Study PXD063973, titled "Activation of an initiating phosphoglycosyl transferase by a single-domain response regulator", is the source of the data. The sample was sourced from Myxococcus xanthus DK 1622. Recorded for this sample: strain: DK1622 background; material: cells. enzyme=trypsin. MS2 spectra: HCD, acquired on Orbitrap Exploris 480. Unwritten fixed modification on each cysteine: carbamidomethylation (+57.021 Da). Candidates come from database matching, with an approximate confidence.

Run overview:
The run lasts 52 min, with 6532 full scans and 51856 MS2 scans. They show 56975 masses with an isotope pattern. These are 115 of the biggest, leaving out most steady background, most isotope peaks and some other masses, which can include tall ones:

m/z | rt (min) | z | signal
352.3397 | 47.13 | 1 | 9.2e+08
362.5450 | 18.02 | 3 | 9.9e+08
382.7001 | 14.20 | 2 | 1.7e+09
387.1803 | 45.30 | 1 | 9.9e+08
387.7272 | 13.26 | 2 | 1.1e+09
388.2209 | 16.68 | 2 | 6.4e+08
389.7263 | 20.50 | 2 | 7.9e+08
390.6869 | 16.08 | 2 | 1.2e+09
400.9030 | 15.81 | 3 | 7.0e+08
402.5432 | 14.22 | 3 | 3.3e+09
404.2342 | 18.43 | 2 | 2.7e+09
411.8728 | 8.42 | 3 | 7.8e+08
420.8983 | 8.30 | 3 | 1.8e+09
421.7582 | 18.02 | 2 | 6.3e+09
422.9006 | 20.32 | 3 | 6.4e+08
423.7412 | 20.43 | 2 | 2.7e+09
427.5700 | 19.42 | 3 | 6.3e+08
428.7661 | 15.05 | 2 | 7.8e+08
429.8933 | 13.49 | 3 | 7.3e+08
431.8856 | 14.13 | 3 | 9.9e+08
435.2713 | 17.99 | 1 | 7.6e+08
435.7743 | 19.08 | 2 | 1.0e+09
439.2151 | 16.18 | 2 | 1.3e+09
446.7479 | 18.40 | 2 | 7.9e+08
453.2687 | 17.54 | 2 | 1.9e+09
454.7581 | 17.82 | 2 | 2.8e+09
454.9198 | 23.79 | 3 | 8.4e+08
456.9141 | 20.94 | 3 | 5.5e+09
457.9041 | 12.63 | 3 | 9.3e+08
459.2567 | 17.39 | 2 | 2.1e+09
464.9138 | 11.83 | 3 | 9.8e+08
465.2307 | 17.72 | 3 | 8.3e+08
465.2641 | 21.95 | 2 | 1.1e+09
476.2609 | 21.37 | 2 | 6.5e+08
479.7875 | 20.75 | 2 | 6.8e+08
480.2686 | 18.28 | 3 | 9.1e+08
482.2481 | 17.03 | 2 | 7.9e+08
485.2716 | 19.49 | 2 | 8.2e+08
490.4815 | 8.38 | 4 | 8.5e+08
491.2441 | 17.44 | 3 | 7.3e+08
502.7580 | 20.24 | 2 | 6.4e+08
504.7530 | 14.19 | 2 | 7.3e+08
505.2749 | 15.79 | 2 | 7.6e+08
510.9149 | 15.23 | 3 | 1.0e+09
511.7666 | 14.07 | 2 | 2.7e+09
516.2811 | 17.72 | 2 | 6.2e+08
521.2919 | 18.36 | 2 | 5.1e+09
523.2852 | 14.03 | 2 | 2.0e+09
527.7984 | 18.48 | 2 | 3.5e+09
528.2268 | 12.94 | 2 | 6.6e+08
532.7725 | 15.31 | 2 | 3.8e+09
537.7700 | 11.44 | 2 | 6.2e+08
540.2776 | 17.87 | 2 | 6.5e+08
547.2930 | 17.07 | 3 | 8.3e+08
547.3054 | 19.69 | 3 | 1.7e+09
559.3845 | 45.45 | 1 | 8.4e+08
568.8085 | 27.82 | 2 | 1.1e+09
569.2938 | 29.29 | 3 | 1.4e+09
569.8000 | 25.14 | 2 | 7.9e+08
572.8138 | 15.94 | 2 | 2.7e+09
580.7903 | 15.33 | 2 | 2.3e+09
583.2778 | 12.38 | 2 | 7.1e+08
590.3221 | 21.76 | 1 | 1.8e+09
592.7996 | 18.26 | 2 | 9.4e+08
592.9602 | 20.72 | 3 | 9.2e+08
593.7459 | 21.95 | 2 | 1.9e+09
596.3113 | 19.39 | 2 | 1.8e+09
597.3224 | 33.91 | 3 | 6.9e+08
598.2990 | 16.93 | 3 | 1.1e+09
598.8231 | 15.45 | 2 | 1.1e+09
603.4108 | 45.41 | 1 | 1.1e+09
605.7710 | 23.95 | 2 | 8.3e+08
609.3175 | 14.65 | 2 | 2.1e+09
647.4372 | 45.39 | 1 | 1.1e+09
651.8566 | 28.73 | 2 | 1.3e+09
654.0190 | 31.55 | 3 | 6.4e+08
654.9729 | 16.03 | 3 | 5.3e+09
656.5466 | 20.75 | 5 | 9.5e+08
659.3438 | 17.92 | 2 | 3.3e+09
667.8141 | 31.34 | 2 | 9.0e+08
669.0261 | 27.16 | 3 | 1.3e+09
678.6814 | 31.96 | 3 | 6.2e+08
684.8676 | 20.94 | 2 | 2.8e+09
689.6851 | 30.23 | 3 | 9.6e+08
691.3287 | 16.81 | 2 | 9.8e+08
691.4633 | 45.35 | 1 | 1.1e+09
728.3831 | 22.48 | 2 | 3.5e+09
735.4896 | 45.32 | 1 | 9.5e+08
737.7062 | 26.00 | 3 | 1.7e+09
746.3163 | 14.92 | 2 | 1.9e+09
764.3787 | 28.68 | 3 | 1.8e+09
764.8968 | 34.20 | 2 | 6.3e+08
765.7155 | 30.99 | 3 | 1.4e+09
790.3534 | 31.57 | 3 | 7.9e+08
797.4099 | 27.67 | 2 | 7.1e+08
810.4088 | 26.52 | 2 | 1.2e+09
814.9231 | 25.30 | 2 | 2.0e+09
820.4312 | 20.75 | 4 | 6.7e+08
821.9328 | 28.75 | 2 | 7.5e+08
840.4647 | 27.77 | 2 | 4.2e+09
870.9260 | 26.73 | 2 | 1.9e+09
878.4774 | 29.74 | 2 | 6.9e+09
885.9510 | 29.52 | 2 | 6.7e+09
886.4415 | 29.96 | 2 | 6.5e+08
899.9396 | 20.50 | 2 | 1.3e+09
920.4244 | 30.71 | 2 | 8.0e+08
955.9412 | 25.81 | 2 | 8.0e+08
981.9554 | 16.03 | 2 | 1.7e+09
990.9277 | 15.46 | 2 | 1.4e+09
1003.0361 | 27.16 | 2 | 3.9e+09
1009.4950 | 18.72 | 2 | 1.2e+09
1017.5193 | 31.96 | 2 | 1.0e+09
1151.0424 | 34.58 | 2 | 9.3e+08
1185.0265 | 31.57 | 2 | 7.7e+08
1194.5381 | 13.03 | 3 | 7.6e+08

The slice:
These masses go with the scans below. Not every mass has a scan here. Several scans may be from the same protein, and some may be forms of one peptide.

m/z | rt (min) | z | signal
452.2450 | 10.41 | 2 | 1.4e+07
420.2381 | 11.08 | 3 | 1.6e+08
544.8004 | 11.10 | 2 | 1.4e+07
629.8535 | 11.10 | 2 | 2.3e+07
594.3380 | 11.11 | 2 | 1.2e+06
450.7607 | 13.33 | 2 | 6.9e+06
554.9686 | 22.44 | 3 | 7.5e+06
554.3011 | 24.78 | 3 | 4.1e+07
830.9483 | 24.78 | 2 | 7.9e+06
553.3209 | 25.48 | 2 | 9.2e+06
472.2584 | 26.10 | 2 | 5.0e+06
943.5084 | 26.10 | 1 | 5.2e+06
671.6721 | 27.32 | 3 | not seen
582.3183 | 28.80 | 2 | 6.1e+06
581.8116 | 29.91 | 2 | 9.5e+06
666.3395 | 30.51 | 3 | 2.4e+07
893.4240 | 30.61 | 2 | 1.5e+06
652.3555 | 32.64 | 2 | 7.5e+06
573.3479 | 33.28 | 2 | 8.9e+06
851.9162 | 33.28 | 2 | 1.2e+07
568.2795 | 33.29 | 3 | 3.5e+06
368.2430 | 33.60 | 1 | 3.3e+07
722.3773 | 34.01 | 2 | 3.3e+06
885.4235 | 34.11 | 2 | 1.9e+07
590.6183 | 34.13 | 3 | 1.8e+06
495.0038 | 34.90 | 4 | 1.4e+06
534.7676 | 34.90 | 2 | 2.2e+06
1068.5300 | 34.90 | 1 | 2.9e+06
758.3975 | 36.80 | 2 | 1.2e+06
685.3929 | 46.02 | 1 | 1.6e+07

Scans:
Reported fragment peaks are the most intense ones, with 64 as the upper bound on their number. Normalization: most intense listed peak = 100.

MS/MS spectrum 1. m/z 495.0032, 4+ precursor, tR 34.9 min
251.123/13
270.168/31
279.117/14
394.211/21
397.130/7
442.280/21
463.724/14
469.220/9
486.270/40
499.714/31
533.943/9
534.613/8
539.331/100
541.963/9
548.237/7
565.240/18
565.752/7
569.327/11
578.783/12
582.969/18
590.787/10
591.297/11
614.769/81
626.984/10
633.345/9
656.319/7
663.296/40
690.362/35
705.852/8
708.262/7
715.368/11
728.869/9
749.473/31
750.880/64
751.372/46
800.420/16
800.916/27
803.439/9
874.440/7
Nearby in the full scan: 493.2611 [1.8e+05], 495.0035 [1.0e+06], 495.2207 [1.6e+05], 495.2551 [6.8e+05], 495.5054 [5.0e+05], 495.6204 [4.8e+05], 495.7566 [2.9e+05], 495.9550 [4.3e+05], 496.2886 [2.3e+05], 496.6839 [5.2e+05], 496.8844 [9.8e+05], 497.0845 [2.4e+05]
Best hit: VMFVATANQLDPIPGPLR and a calcium ion in place of two protons (+37.947 Da), position not fixed by the fragments (about even)
From: Lon protease 2 (lon2, P36774), if the peptide is right
Assigned peaks: y_5 539.331, y_14^2+ 750.880, y_5^2+ 270.168, y_7 749.473, y_15^2+ isotope 800.916, y_4 442.280, y_15^2+ 800.420, y_13^2+ 715.368, y_12-NH3^2+ 656.319

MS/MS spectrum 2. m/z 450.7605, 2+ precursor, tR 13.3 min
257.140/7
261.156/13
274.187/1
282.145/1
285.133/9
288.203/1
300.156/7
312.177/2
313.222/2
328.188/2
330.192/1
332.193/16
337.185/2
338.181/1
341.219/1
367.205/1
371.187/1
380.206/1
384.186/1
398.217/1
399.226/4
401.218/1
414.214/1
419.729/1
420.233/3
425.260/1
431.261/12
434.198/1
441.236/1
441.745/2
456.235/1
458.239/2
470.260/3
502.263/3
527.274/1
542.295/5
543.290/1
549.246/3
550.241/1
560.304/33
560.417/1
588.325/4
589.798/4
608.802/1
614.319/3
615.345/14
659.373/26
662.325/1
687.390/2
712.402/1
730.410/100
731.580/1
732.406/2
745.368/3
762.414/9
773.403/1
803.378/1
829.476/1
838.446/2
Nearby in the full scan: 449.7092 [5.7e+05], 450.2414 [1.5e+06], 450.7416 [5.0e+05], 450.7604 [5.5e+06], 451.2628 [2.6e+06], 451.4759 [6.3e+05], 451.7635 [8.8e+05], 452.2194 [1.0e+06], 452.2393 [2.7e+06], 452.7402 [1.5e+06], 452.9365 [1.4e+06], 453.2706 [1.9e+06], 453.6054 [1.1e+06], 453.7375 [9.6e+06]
Best hit: AVAVEVAGGK (almost certain)
From: Lon protease 2 (lon2, P36774)
Assigned peaks: y_8 730.410, y_6 560.304, y_7 659.373, y_4 332.193, y_3 261.156, y_5 431.261, internal AVE 300.156, y_6-H2O 542.295, internal VAVE 399.226, b_5 470.260, a_4 313.222, internal VEV 328.188, b_4 341.219, y_7^2+ 330.192, y_8-H2O 712.402, y_9 829.476, internal AVE-H2O 282.145

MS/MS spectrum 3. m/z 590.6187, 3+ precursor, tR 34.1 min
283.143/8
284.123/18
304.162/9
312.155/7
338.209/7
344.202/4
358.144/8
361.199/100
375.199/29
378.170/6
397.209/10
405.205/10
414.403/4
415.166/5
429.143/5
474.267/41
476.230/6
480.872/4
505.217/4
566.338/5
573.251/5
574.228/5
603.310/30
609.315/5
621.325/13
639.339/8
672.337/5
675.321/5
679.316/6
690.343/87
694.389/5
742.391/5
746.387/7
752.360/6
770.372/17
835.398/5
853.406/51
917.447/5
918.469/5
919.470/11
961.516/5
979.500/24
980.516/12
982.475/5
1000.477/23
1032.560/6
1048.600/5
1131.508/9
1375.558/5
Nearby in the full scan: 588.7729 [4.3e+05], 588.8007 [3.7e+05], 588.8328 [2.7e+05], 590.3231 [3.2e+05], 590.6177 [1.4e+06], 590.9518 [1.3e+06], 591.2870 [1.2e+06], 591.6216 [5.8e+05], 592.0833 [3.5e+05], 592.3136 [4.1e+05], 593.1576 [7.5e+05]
Best hit: EILGPEMFYSEVAER (almost certain)
From: Lon protease 2 (lon2, P36774)
Assigned peaks: y_6 690.343, y_7 853.406, y_4 474.267, y_5 603.310, y_3 375.199, y_8 1000.477, internal GPE 284.123, b_7 770.372, b_6-H2O 621.325, internal LGPE 397.209, y_9 1131.508, y_2 304.162, b_6 639.339, internal PEM 358.144, b_3-H2O 338.209, y_11^2+ 679.316, b_7-H2O 752.360, y_8-H2O 982.475, y_7-H2O 835.398, b_8 917.447, y_6-H2O 672.337, internal GPEM 415.166

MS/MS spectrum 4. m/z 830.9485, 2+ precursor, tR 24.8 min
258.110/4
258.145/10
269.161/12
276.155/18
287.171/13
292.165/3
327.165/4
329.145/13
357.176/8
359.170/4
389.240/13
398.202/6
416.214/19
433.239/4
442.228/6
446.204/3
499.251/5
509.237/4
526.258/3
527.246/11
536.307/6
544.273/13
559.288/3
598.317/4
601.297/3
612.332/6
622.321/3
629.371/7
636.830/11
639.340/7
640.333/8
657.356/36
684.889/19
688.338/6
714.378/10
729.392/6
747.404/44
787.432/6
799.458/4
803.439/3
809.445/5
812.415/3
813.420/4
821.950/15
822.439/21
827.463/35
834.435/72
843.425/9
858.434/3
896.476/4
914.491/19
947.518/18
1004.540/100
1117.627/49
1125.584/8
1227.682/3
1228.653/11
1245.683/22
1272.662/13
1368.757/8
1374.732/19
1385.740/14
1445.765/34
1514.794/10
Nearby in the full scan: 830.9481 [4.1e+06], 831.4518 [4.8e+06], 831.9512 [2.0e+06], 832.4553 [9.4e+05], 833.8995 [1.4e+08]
Best hit: SKAEQLGISPNFLEK (almost certain)
From: Lon protease 2 (lon2, P36774)
Assigned peaks: y_9 1004.540, y_7 834.435, y_10 1117.627, y_6 747.404, b_6 657.356, b_8 827.463, y_13 1445.765, y_11 1245.683, p-NH3^2+ 822.439, b_9 914.491, y_12 1374.732, b_4 416.214, y_8 947.518, y_2 276.155, p-H2O^2+ 821.950, b_13 1385.740, b_3 287.171, b_12 1272.662, y_3 389.240, b_5 544.273, internal AEQ 329.145, b_3-H2O 269.161, b_12^2+ 636.830, y_11-NH3 1228.653, b_5-NH3 527.246, b_14 1514.794, b_7 714.378, y_2-H2O 258.145, b_11 1125.584, b_6-NH3 640.333, b_6-H2O 639.340, y_4 536.307, y_14^2+ 787.432, b_4-H2O 398.202, internal AEQL 442.228, y_6-H2O 729.392, b_8-H2O 809.445, b_9-H2O 896.476, internal PNF 359.170, internal EQ 258.110, internal SPNF 446.204, internal PNFLE 601.297, y_11-H2O 1227.682, b_5-H2O 526.258

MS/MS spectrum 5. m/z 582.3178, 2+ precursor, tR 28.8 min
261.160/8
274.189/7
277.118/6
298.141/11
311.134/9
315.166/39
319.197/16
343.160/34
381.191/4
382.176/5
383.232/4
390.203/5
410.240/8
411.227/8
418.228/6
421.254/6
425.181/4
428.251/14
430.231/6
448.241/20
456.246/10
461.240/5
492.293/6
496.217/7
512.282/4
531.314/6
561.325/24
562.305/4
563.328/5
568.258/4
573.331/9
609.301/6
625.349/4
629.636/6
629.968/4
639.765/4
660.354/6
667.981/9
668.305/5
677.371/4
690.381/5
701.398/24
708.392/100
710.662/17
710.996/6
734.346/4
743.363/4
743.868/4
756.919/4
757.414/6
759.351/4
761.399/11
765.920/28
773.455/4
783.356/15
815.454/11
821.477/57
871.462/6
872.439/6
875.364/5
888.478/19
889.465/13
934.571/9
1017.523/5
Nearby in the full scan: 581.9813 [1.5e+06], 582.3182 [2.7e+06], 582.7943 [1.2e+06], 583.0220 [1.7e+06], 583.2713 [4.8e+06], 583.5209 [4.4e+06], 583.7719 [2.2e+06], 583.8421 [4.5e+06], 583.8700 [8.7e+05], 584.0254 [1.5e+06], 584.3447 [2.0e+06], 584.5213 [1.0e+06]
Best hit: GGDLLFIEATK (almost certain)
From: Lon protease 2 (lon2, P36774)
Assigned peaks: y_6 708.392, y_7 821.477, a_4 315.166, b_4 343.160, y_5 561.325, y_4 448.241, y_3 319.197, a_5 428.251, b_5 456.246, y_8 934.571, y_4-H2O 430.231, internal FIE 390.203, b_10 1017.523, internal FIEA 461.240, y_6-H2O 690.381

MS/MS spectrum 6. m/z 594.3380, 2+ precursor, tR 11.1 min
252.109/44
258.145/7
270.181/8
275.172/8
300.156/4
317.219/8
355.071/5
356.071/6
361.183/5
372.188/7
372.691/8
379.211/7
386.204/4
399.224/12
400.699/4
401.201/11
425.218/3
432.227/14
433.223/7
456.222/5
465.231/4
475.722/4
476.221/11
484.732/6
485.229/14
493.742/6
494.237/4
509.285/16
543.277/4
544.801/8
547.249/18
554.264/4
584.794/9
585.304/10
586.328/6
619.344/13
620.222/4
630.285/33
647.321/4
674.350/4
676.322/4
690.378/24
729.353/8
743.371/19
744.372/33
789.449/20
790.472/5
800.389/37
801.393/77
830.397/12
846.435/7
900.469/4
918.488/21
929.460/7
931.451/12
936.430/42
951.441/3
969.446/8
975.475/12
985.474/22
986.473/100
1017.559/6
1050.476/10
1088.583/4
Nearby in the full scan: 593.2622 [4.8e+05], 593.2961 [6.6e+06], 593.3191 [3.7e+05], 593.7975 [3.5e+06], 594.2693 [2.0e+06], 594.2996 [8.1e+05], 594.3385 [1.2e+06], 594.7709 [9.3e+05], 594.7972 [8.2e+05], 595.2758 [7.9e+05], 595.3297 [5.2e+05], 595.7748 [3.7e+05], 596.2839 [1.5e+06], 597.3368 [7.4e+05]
Best hit: VAVEVAGGKTEK (highly likely)
From: Lon protease 2 (lon2, P36774)
Assigned peaks: y_7 690.378, y_9 918.488, y_8 789.449, y_10^2+ 509.285, y_6 619.344, b_4 399.224, b_3 270.181, y_11^2+ 544.801, y_2-H2O 258.145, y_10 1017.559, y_11 1088.583, y_9-H2O 900.469

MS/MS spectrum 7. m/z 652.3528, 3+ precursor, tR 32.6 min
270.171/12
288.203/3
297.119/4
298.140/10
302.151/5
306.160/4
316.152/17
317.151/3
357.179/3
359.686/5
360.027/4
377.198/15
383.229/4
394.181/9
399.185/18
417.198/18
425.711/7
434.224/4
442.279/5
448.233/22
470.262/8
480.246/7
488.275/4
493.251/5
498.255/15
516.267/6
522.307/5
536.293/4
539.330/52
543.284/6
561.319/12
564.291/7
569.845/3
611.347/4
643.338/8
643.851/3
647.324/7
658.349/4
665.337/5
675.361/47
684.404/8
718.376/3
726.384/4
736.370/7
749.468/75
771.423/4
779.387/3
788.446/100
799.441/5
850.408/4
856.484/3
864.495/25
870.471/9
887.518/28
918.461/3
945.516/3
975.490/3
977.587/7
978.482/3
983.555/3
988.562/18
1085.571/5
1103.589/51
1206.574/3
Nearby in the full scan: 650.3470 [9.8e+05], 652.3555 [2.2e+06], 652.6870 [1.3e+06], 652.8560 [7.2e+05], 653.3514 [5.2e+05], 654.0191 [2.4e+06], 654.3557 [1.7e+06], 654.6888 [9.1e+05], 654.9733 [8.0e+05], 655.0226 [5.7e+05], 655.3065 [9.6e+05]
Best hit: VM(ox)FVATANQLDPIPGPLR (almost certain)
From: Lon protease 2 (lon2, P36774)
Assigned peaks: y_7 749.468, y_5 539.330, y_8 864.495, y_5^2+ 270.171, b_3 394.181, b_5 564.291, b_6-H2O 647.324, b_7 736.370, y_9 977.587, y_4 442.279, y_5-NH3 522.307, b_4 493.251, b_6 665.337, a_5 536.293, b_8 850.408, b_11 1206.574, internal QLD 357.179, b_9 978.482, y_2 288.203
Likely co-fragmented peptide: SLDTVLNLAAMR (2+, m/z 652.36): y_2 306.160, b_3 316.152, y_3 377.198, b_4 417.198, y_4 448.233, b_5 516.267, y_5 561.319, y_6 675.361, y_7 788.446, b_8 856.484, y_8 887.518, y_9 988.562, y_10 1103.589

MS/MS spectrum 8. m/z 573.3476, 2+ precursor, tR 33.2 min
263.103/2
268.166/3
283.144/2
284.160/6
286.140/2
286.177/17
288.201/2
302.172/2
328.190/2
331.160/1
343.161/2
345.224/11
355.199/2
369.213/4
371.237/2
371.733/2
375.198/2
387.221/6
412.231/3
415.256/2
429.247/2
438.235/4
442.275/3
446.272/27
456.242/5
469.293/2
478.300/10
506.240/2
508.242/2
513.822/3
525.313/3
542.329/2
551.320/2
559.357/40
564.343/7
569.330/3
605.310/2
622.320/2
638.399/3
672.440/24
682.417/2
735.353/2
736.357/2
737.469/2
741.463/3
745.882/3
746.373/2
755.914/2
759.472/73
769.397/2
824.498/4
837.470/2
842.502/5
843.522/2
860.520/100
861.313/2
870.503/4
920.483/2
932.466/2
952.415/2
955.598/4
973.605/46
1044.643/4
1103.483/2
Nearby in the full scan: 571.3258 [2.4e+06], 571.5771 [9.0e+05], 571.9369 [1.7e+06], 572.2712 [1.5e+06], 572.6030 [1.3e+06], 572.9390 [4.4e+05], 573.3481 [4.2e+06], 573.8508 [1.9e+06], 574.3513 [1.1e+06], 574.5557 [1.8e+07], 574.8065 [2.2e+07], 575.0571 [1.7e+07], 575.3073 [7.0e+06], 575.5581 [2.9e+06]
Best hit: TALTSLLTGIR (almost certain)
From: Lon protease 2 (lon2, P36774)
Assigned peaks: y_8 860.520, y_7 759.472, y_9 973.605, y_5 559.357, y_4 446.272, y_6 672.440, b_3 286.177, y_3 345.224, y_9-H2O^2+ 478.300, p-H2O^2+ 564.343, b_4 387.221, internal LTS-H2O 284.160, b_5-H2O 456.242, y_8-H2O 842.502, b_4-H2O 369.213, y_10 1044.643, y_9-H2O 955.598, b_6-H2O 569.330, y_7-H2O 741.463, y_10-H2O^2+ 513.822, b_3-H2O 268.166, y_5-NH3 542.329, internal LTSL 415.256, b_7-H2O 682.417, y_7-H2O^2+ 371.237, y_2 288.201, y_4-NH3 429.247, internal LTS 302.172

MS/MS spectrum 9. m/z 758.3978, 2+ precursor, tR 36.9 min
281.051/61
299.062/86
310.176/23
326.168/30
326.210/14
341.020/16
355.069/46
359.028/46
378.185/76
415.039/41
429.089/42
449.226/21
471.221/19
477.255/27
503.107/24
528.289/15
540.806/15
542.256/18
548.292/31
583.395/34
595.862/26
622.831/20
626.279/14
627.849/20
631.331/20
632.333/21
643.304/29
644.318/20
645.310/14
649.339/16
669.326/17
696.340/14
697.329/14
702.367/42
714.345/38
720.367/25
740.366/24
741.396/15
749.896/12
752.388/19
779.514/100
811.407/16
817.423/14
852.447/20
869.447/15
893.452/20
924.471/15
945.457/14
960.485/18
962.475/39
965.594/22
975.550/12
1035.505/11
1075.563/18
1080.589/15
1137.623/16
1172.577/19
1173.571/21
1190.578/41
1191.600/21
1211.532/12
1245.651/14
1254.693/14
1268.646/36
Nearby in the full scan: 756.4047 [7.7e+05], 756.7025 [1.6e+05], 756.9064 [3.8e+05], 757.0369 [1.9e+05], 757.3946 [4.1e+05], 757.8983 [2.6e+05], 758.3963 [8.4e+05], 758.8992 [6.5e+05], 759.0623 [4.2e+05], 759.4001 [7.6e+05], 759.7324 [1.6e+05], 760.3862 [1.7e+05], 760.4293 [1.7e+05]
Best hit: VMFVATANQLDPIP (almost certain)
From: Lon protease 2 (lon2, P36774)
Assigned peaks: b_3 378.185, b_7-H2O 702.367, b_11 1190.578, b_9 962.475, y_12-NH3 1268.646, b_5 548.292, b_4 477.255, b_7 720.367, internal MFVA 449.226, b_11-NH3 1173.571, b_6-H2O 631.331, b_11-H2O 1172.577, internal NQLD 471.221, b_10 1075.563, b_6 649.339, y_3 326.210, b_9-NH3 945.457, p-NH3^2+ 749.896

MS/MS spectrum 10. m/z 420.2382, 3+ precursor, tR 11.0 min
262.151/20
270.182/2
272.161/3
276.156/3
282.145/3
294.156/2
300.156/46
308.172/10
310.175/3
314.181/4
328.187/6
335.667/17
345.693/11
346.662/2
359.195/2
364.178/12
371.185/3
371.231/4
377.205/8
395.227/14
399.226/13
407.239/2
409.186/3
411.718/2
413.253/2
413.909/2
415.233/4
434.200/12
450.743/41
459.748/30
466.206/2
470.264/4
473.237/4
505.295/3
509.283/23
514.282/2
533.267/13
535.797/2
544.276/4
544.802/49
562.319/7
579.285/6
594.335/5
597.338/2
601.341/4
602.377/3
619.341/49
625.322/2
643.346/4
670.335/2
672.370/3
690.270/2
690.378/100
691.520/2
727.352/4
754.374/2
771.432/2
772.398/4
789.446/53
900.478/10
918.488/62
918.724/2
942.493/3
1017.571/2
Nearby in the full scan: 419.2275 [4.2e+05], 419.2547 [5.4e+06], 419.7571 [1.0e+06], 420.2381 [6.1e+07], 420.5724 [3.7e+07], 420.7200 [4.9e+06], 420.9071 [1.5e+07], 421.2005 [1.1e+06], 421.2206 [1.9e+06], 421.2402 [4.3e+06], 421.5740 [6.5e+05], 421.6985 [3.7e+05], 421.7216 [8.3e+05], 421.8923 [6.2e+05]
Against scan 6, the neutral mass is about 71.03 Da heavier. Recurring here: that scan's y_6, y_7, y_8, y_9, y_10^2+ and y_11^2+. Shifted by that mass: scan 6's b_4 to 470.264 (b_5 here).
Best hit: AVAVEVAGGKTEK (almost certain)
From: Lon protease 2 (lon2, P36774)
Assigned peaks: y_7 690.378, y_9 918.488, y_8 789.446, y_11^2+ 544.802, y_6 619.341, internal AVE 300.156, y_9-H2O^2+ 450.743, y_9^2+ 459.748, y_10^2+ 509.283, y_8^2+ 395.227, internal VAVE 399.226, y_7^2+ 345.693, y_9-H2O 900.478, y_3 377.205, y_5 562.319, internal VEV 328.187, y_12^2+ 594.335, b_5 470.264, internal AGGK 314.181, y_7-H2O 672.370, internal AVE-H2O 282.145, y_4 505.295, y_2 276.156, y_6^2+ 310.175, y_8-H2O 771.432, y_11-H2O^2+ 535.797, y_3-H2O 359.195, internal VAV 270.182

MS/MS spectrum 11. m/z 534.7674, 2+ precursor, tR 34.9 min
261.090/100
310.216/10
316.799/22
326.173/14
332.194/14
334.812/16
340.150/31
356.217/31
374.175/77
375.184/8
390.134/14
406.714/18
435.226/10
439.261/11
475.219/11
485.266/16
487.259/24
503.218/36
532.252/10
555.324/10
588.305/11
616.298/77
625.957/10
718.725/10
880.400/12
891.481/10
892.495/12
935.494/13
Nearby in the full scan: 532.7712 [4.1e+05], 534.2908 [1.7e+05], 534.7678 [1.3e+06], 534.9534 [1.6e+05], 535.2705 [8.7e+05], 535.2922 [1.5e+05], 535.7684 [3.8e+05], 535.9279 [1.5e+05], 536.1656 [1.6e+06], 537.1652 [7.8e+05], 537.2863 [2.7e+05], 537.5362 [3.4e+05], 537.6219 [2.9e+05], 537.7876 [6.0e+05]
Best hit: MEIIELTGY (almost certain)
From: Lon protease 2 (lon2, P36774)
Assigned peaks: b_2 261.090, b_5 616.298, b_3 374.175, internal EII 356.217, y_3 340.150, b_4 487.259, a_5 588.305, y_4-H2O 435.226

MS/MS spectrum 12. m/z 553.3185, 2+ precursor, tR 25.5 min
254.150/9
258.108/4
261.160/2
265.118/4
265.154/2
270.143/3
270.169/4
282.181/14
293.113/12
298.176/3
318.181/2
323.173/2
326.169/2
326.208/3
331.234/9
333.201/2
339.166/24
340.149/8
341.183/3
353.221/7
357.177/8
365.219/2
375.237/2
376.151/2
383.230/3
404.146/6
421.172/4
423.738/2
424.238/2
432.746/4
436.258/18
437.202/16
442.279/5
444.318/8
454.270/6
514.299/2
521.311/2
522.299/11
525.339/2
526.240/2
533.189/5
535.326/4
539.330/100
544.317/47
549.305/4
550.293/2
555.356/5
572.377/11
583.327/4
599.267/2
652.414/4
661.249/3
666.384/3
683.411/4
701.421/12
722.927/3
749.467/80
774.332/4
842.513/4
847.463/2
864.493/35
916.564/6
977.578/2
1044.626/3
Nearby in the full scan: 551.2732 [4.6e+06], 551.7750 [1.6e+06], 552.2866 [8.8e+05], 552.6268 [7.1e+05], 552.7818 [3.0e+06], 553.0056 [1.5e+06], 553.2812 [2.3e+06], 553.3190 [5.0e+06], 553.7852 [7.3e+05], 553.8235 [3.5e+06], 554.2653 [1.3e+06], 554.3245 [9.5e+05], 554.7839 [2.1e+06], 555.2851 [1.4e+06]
Against scan 7, this peptide measures about 849.41 Da lighter. Shared peaks include that scan's y_4, y_5, y_5^2+, y_7, y_8 and y_9.
Best hit: QLDPIPGPLR (highly likely)
From: Lon protease 2 (lon2, P36774)
Assigned peaks: y_5 539.330, y_7 749.467, p-H2O^2+ 544.317, y_8 864.493, b_3-H2O 339.166, b_4-NH3 437.202, y_5-NH3 522.299, b_3 357.177, b_3-NH3 340.149, y_4 442.279, y_6 652.414, b_5-H2O 549.305, y_5^2+ 270.169, internal PIPG 365.219, y_9 977.578, y_8-NH3^2+ 424.238, y_8-NH3 847.463, b_5-NH3 550.293, y_7^2+ 375.237, internal LDP 326.169

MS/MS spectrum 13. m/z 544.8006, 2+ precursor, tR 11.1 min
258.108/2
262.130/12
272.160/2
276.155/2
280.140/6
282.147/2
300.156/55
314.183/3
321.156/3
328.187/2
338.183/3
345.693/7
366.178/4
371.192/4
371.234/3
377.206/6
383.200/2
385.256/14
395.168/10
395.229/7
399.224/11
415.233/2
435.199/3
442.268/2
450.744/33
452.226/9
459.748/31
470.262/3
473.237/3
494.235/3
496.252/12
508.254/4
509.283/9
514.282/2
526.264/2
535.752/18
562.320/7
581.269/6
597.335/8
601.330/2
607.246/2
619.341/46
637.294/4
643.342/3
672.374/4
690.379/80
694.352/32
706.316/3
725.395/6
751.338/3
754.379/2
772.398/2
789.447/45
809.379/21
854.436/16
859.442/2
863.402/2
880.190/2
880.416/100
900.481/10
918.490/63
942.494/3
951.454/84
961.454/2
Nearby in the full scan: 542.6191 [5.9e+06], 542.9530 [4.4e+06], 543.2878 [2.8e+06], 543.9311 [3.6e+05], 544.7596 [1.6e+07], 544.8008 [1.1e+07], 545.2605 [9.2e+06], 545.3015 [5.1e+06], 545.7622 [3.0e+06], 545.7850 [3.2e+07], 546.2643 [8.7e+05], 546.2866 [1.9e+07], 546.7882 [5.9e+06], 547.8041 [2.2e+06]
Against scan 6, this peptide measures about 99.07 Da lighter. Shared peaks include scan 6's y_6, y_7, y_8, y_9 and y_10^2+. Moved by the same mass: scan 6's b_4 to 300.156 (b_3 here).
Best hit: AVEVAGGKTEK (almost certain)
From: Lon protease 2 (lon2, P36774)
Assigned peaks: y_7 690.379, y_9 918.490, b_3 300.156, y_6 619.341, y_8 789.447, y_9-H2O^2+ 450.744, y_9^2+ 459.748, b_4 399.224, y_9-H2O 900.481, y_10^2+ 509.283, y_7^2+ 345.693, y_8^2+ 395.229, y_5 562.320, y_3 377.206, y_7-H2O 672.374, b_5 470.262, b_10 942.494, internal AGGK 314.183, internal VEV 328.187, b_3-H2O 282.147, y_2 276.155, a_5 442.268, a_3 272.160, y_6-H2O 601.330

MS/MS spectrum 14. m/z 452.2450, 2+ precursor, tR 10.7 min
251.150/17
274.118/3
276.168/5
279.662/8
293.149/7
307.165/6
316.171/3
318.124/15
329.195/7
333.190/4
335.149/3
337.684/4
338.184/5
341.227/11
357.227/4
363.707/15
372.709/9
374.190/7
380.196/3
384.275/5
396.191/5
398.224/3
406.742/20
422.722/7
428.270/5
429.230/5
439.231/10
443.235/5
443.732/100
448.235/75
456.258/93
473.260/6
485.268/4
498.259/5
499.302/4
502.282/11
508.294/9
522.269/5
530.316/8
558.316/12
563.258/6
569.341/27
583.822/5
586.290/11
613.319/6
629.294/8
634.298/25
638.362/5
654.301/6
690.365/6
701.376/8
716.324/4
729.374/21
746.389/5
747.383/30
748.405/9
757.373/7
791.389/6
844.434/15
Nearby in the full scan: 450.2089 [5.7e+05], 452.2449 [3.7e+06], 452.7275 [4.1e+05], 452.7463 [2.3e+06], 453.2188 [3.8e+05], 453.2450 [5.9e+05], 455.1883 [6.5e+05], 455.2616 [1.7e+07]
Best hit: RIADICR (almost certain)
From: Lon protease 2 (lon2, P36774)
Assigned peaks: p-NH3^2+ 443.732, b_4 456.258, y_3 448.235, y_6 747.383, b_5 569.341, y_5 634.298, b_6 729.374, y_2-NH3 318.124, b_3 341.227, b_4-NH3 439.231, a_6 701.376, y_6^2+ 374.190, y_4 563.258, b_5-H2O^2+ 276.168, p-H2O^2+ 443.235, y_2 335.149

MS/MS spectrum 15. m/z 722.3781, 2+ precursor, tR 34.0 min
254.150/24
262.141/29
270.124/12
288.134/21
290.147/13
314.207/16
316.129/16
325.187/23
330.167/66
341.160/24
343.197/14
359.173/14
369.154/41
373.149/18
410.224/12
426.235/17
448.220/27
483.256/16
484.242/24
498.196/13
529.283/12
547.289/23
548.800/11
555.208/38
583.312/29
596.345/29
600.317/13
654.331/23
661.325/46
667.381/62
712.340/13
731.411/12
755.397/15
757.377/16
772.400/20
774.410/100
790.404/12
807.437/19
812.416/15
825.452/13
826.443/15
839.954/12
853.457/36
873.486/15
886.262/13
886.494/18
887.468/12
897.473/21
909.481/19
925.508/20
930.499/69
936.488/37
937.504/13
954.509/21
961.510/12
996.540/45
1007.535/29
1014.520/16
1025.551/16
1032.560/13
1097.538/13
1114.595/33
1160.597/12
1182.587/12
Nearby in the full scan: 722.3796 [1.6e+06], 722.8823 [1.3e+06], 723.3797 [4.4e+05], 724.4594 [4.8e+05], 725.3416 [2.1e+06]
Best hit: TEVPGVATGLAWTAA (almost certain)
From: Lon protease 2 (lon2, P36774)
Assigned peaks: b_3 330.167, b_11 996.540, y_12 1114.595, b_6 583.312, y_3 262.141, y_4 448.220, internal VPG 254.150, b_5 484.242, internal AWT-H2O 341.160, internal PGVA 325.187, y_8-H2O 772.400, b_10 925.508, internal PGVAT 426.235, internal PGVATG 483.256, b_8 755.397, b_9 812.416, internal AWT 359.173, internal ATGL 343.197

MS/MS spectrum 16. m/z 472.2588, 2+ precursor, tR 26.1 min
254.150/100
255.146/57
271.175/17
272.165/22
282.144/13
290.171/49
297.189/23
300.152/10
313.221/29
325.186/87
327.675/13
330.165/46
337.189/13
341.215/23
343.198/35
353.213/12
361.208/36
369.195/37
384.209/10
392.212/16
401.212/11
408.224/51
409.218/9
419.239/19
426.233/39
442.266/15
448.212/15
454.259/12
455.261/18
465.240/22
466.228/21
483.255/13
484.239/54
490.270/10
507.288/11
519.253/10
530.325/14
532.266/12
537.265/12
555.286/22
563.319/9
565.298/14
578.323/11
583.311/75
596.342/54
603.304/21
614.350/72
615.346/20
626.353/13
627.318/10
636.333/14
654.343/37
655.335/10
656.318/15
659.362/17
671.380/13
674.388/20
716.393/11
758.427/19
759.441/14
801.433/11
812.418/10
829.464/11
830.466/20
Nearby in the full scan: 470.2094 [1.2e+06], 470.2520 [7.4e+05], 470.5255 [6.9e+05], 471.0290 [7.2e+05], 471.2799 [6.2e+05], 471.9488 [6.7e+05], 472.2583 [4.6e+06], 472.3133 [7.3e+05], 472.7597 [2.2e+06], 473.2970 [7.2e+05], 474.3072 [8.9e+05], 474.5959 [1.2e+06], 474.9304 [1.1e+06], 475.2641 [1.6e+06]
Relative to scan 15, the neutral mass is about 500.24 Da lighter. The peaks in common include that scan's b_3, b_5, b_6 and b_9. Moved by the same mass: scan 15's y_12 to 614.350 (y_7 here).
Best hit: TEVPGVATGL (almost certain)
From: Lon protease 2 (lon2, P36774)
Assigned peaks: internal VPG 254.150, internal PGVA 325.186, b_6 583.311, y_7 614.350, y_7-H2O 596.342, b_5 484.239, y_3 290.171, b_3 330.165, internal PGVAT 426.233, b_7 654.343, y_4 361.208, y_4-H2O 343.198, y_3-H2O 272.165, b_5-H2O 466.228, y_5-H2O 442.266, b_6-H2O 565.298, b_7-H2O 636.333, a_7 626.353, internal PGVATG 483.255, b_9 812.418

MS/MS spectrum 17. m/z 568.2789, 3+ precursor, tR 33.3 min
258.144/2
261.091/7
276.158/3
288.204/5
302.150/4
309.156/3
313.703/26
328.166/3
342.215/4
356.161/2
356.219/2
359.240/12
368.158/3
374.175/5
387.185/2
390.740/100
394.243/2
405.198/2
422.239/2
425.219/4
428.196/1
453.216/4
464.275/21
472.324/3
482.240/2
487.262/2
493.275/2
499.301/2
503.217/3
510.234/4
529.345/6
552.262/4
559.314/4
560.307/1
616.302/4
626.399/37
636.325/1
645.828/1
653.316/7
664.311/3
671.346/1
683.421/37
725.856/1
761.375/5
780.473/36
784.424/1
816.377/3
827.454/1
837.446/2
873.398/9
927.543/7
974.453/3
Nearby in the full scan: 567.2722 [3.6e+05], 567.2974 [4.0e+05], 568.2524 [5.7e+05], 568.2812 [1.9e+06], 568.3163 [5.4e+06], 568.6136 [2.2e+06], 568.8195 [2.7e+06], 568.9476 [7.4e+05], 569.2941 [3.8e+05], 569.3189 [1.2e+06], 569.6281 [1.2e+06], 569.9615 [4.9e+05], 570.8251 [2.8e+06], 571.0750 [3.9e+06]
Compared with scan 11, the neutral mass is about 634.29 Da heavier. The peaks in common include scan 11's b_2, b_3, b_4 and b_5. Shifted by that mass: that scan's y_3 to 974.453 (y_8 here).
Best hit: MEIIELTGYTFEEK (highly likely)
From: Lon protease 2 (lon2, P36774)
Assigned peaks: y_7 873.398, y_5 653.316, b_2 261.091, b_3 374.175, b_5 616.302, y_4 552.262, y_8 974.453, y_6 816.377, y_2 276.158, b_4 487.262, b_3-H2O 356.161, y_3 405.198, y_2-H2O 258.144, y_3-H2O 387.185, y_7-H2O^2+ 428.196

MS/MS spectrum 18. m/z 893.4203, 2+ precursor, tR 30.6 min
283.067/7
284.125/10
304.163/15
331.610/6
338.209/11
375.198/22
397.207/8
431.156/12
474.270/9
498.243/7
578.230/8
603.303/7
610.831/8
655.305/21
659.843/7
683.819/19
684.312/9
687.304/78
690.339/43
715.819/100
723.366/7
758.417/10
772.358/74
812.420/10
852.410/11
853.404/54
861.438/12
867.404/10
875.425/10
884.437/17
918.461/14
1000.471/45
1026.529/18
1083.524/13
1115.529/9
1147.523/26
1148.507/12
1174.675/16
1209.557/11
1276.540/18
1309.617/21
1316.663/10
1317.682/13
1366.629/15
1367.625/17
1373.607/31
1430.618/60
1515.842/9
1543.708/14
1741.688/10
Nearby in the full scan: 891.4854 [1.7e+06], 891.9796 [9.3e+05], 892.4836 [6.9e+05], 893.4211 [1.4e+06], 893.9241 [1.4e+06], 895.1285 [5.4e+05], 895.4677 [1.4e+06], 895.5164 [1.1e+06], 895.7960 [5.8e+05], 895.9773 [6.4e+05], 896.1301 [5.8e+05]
Against scan 3, the neutral mass is about 15.99 Da heavier. The peaks in common include that scan's y_2, y_3, y_4, y_5, y_6, y_7 and y_8. Moved by the same mass, divided by the ion's charge: scan 3's y_9 to 1147.523, y_11^2+ to 687.304.
Best hit: EILGPEM(ox)FYSEVAER (almost certain)
From: Lon protease 2 (lon2, P36774)
Assigned peaks: y_12^2+ 715.819, y_11^2+ 687.304, y_13^2+ 772.358, y_12 1430.618, y_7 853.404, y_8 1000.471, y_6 690.339, y_11 1373.607, y_9 1147.523, y_3 375.198, y_11-CH4SO^2+ 655.305, y_12-CH4SO^2+ 683.819, y_10 1276.540, y_12-CH4SO isotope 1367.625, y_2 304.163, y_12-CH4SO 1366.629, y_13 1543.708, internal GPEM(ox) 431.156, b_3-H2O 338.209, internal GPE 284.125, y_4 474.270, internal LGPE 397.207, y_5 603.303

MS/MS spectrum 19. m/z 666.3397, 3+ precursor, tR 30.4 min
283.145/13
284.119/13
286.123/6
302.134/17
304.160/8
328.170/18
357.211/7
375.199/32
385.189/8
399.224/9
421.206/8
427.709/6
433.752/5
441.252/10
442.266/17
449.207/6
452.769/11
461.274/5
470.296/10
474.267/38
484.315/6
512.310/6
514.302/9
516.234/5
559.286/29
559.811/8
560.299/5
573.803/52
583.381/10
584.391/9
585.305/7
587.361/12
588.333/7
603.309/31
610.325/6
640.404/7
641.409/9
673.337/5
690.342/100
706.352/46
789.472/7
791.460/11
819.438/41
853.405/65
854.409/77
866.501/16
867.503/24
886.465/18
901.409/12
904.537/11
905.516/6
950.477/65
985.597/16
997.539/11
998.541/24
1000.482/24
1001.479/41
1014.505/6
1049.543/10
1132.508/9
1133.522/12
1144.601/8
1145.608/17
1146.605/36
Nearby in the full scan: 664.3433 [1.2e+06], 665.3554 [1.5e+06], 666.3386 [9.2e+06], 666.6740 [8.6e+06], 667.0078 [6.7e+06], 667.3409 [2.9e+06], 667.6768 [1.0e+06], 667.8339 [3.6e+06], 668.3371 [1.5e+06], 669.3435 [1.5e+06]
Relative to scan 3, this peptide measures about 227.16 Da heavier. Shared peaks include scan 3's y_2, y_3, y_4, y_5, y_6, y_7 and y_8. Shifted by that mass: that scan's b_6 to 866.501 (b_8 here), b_7 to 997.539 (b_9 here), b_8 to 1144.601 (b_10 here).
Best hit: VKEILGPEMFYSEVAER (almost certain)
From: Lon protease 2 (lon2, P36774)
Assigned peaks: y_6 690.342, y_7 853.405, y_4 474.267, y_3 375.199, y_5 603.309, y_8 1000.482, b_8 866.501, b_9 997.539, b_5 583.381, b_4 470.296, y_2 304.160, b_10 1144.601, y_5-H2O 585.305, b_6 640.404, b_3 357.211, internal KEIL 484.315, b_8^2+ 433.752

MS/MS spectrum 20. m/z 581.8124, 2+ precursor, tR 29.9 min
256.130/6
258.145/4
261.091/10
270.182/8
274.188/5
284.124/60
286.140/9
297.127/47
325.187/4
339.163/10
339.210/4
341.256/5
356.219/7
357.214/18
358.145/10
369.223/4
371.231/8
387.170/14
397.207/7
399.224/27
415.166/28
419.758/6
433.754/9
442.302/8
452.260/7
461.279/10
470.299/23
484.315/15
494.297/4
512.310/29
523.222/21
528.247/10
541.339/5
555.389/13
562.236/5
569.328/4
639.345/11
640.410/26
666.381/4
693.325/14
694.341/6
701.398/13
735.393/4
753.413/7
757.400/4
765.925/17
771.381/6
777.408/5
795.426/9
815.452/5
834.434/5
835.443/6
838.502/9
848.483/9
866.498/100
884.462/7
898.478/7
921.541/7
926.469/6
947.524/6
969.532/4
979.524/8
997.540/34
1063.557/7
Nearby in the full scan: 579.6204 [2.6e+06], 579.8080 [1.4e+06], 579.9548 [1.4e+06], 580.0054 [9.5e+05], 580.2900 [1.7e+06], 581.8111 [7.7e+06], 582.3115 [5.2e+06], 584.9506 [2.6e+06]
Compared with scan 19, this peptide measures about 834.39 Da lighter. The peaks in common include that scan's b_3, b_4, b_6, b_8, b_8^2+ and b_9.
Best hit: VKEILGPEMF (almost certain)
From: Lon protease 2 (lon2, P36774)
Assigned peaks: b_8 866.498, internal GPE 284.124, y_2 297.127, b_9 997.540, internal GPEM 415.166, b_6 640.410, b_4 470.299, y_4 523.222, b_3 357.214, internal KEIL 484.315, y_6 693.325, internal PEM 358.145, b_8^2+ 433.754, a_8 838.502, b_8-H2O 848.483, a_4 442.302, internal KEI 371.231, b_9-H2O 979.524, y_9 1063.557, internal EIL 356.219, internal LGPE 397.207, y_5-H2O 562.236

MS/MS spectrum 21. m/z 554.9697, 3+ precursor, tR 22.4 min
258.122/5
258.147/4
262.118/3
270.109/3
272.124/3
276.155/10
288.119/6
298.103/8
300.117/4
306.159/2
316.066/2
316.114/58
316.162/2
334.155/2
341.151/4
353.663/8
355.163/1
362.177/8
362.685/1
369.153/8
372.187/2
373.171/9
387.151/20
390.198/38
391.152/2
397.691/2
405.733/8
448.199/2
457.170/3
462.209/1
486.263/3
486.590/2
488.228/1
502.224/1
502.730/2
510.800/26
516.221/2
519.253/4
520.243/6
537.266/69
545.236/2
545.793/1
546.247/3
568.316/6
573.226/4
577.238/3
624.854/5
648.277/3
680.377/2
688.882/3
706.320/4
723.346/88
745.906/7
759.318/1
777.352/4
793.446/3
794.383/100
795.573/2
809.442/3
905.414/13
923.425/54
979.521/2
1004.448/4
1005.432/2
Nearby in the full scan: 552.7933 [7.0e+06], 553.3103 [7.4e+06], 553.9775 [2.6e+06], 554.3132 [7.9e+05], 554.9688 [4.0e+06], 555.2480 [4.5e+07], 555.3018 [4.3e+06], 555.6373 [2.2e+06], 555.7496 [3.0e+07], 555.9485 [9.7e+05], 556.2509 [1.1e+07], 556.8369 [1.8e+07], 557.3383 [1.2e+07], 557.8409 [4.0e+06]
Best hit: TANQLDPIPGPLRDR (more likely than not)
From: Lon protease 2 (lon2, P36774), if the peptide is right
Assigned peaks: y_9^2+ 510.800, y_7^2+ 405.733, y_13^2+ 745.906, y_10^2+ 568.316, y_11^2+ 624.854, y_12^2+ 688.882, b_3-NH3 270.109, y_7-NH3 793.446, y_12-NH3^2+ 680.377

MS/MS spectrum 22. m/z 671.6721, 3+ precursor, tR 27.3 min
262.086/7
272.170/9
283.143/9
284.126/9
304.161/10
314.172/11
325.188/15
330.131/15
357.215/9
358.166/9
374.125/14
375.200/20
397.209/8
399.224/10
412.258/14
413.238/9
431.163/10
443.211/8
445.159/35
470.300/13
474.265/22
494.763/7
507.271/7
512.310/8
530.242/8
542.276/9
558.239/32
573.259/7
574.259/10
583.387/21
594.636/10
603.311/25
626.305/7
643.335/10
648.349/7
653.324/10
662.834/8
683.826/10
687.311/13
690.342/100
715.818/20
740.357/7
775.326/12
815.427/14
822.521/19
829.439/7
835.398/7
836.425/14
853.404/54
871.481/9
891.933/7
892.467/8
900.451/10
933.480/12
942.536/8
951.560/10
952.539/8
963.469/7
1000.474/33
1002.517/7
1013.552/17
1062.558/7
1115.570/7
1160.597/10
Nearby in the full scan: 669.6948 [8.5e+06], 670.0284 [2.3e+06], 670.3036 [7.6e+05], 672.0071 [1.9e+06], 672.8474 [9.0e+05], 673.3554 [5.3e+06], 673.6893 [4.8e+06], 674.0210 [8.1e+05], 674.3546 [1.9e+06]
Relative to scan 19, the neutral mass is about 16.00 Da heavier. Shared peaks include that scan's b_5, y_2, y_3, y_4, y_5, y_6, y_7 and y_8. Moved by the same mass: that scan's b_9 to 1013.552, b_10 to 1160.597.
Best hit: VKEILGPEM(ox)FYSEVAER (almost certain)
From: Lon protease 2 (lon2, P36774)
Assigned peaks: y_6 690.342, y_7 853.404, y_8 1000.474, y_5 603.311, y_4 474.265, b_5 583.387, y_3 375.200, y_12^2+ 715.818, b_9 1013.552, y_11^2+ 687.311, b_4 470.300, y_9^2+ 574.259, y_2 304.161, b_10 1160.597, b_11-H2O^2+ 653.324, internal GPEM(ox) 431.163, y_3-NH3 358.166, internal EILG 413.238, b_3 357.215, internal GPE 284.126, internal LGPE 397.209, y_7-H2O 835.398, b_9^2+ 507.271

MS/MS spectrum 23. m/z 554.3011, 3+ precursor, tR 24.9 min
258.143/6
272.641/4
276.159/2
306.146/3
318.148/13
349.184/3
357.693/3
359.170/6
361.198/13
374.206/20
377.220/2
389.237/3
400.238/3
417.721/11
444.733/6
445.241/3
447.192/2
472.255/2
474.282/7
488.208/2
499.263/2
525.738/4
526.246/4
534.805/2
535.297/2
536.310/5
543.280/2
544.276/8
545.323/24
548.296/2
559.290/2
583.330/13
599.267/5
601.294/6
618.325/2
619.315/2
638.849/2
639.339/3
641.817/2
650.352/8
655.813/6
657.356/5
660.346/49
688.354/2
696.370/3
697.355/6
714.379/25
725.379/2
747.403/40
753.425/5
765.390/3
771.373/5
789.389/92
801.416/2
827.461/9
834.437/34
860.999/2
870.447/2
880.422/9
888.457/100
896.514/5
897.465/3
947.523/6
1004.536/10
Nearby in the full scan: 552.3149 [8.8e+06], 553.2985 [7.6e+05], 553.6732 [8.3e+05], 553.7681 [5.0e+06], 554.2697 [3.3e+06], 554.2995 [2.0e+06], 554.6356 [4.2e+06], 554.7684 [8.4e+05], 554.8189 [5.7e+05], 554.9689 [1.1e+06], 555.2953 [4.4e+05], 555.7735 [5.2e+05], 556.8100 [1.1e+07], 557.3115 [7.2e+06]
Same neutral mass as scan 4, in a different charge state and at about the same time. The peaks in common include that scan's b_8, y_2, y_3, y_4, y_6, y_7, y_8 and y_9.
Best hit: SKAEQLGISPNFLEK (almost certain)
From: Lon protease 2 (lon2, P36774)
Assigned peaks: y_6 747.403, y_7 834.437, b_7 714.379, y_6^2+ 374.206, y_7^2+ 417.721, y_9 1004.536, b_8 827.461, b_5 544.276, y_5 650.352, b_7-NH3 697.355, y_8 947.523, y_2-H2O 258.143, internal PNF 359.170, y_4 536.310, b_6 657.356, b_5^2+ 272.641, b_6-H2O 639.339, b_9-NH3 897.465, b_7^2+ 357.693, b_7-H2O 696.370, y_3 389.237, b_7-NH3^2+ 349.184, internal PNFL 472.255, p-H2O^3+ 548.296, y_2 276.159

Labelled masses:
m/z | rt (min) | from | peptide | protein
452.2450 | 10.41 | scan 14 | RIADICR | lon2
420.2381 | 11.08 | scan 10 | AVAVEVAGGKTEK | lon2
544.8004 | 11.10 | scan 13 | AVEVAGGKTEK | lon2
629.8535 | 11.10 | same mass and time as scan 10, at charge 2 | AVAVEVAGGKTEK | lon2
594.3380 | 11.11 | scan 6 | VAVEVAGGKTEK | lon2
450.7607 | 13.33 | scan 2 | AVAVEVAGGK | lon2
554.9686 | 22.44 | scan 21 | TANQLDPIPGPLRDR (uncertain) | lon2, if the peptide is right
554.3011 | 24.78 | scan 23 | SKAEQLGISPNFLEK | lon2
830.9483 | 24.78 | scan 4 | SKAEQLGISPNFLEK | lon2
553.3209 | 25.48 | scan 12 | QLDPIPGPLR | lon2
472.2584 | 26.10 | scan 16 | TEVPGVATGL | lon2
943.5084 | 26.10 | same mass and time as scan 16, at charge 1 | TEVPGVATGL | lon2
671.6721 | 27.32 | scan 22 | VKEILGPEM(ox)FYSEVAER | lon2
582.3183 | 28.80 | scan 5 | GGDLLFIEATK | lon2
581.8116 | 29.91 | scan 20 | VKEILGPEMF | lon2
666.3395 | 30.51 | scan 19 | VKEILGPEMFYSEVAER | lon2
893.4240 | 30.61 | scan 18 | EILGPEM(ox)FYSEVAER | lon2
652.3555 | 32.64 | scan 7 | VM(ox)FVATANQLDPIPGPLR | lon2
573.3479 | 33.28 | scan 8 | TALTSLLTGIR | lon2
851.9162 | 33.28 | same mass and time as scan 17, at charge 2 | MEIIELTGYTFEEK | lon2
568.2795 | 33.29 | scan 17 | MEIIELTGYTFEEK | lon2
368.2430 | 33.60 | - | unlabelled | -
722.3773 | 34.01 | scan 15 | TEVPGVATGLAWTAA | lon2
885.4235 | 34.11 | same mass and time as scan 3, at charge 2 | EILGPEMFYSEVAER | lon2
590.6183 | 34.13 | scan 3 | EILGPEMFYSEVAER | lon2
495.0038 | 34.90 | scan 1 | VMFVATANQLDPIPGPLR with a calcium ion in place of two protons (+37.947 Da); the site is not settled (only a guess) | lon2, if the peptide is right
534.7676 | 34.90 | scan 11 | MEIIELTGY | lon2
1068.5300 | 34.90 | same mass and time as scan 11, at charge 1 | MEIIELTGY | lon2
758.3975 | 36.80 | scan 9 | VMFVATANQLDPIP | lon2
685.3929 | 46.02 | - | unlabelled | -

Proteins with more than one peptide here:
- Scans 2, 3, 4, 5, 6, 7, 8, 9, 10, 11, 12, 13, 14, 15, 16, 17, 18, 19, 20, 22 and 23: 18 peptides of Lon protease 2 (lon2, P36774). These scans cover residues 489-506, 509-522, 571-590, 598-640, 670-684 and 709-719 of its 827 residues. Scans 1 and 21 may belong here too.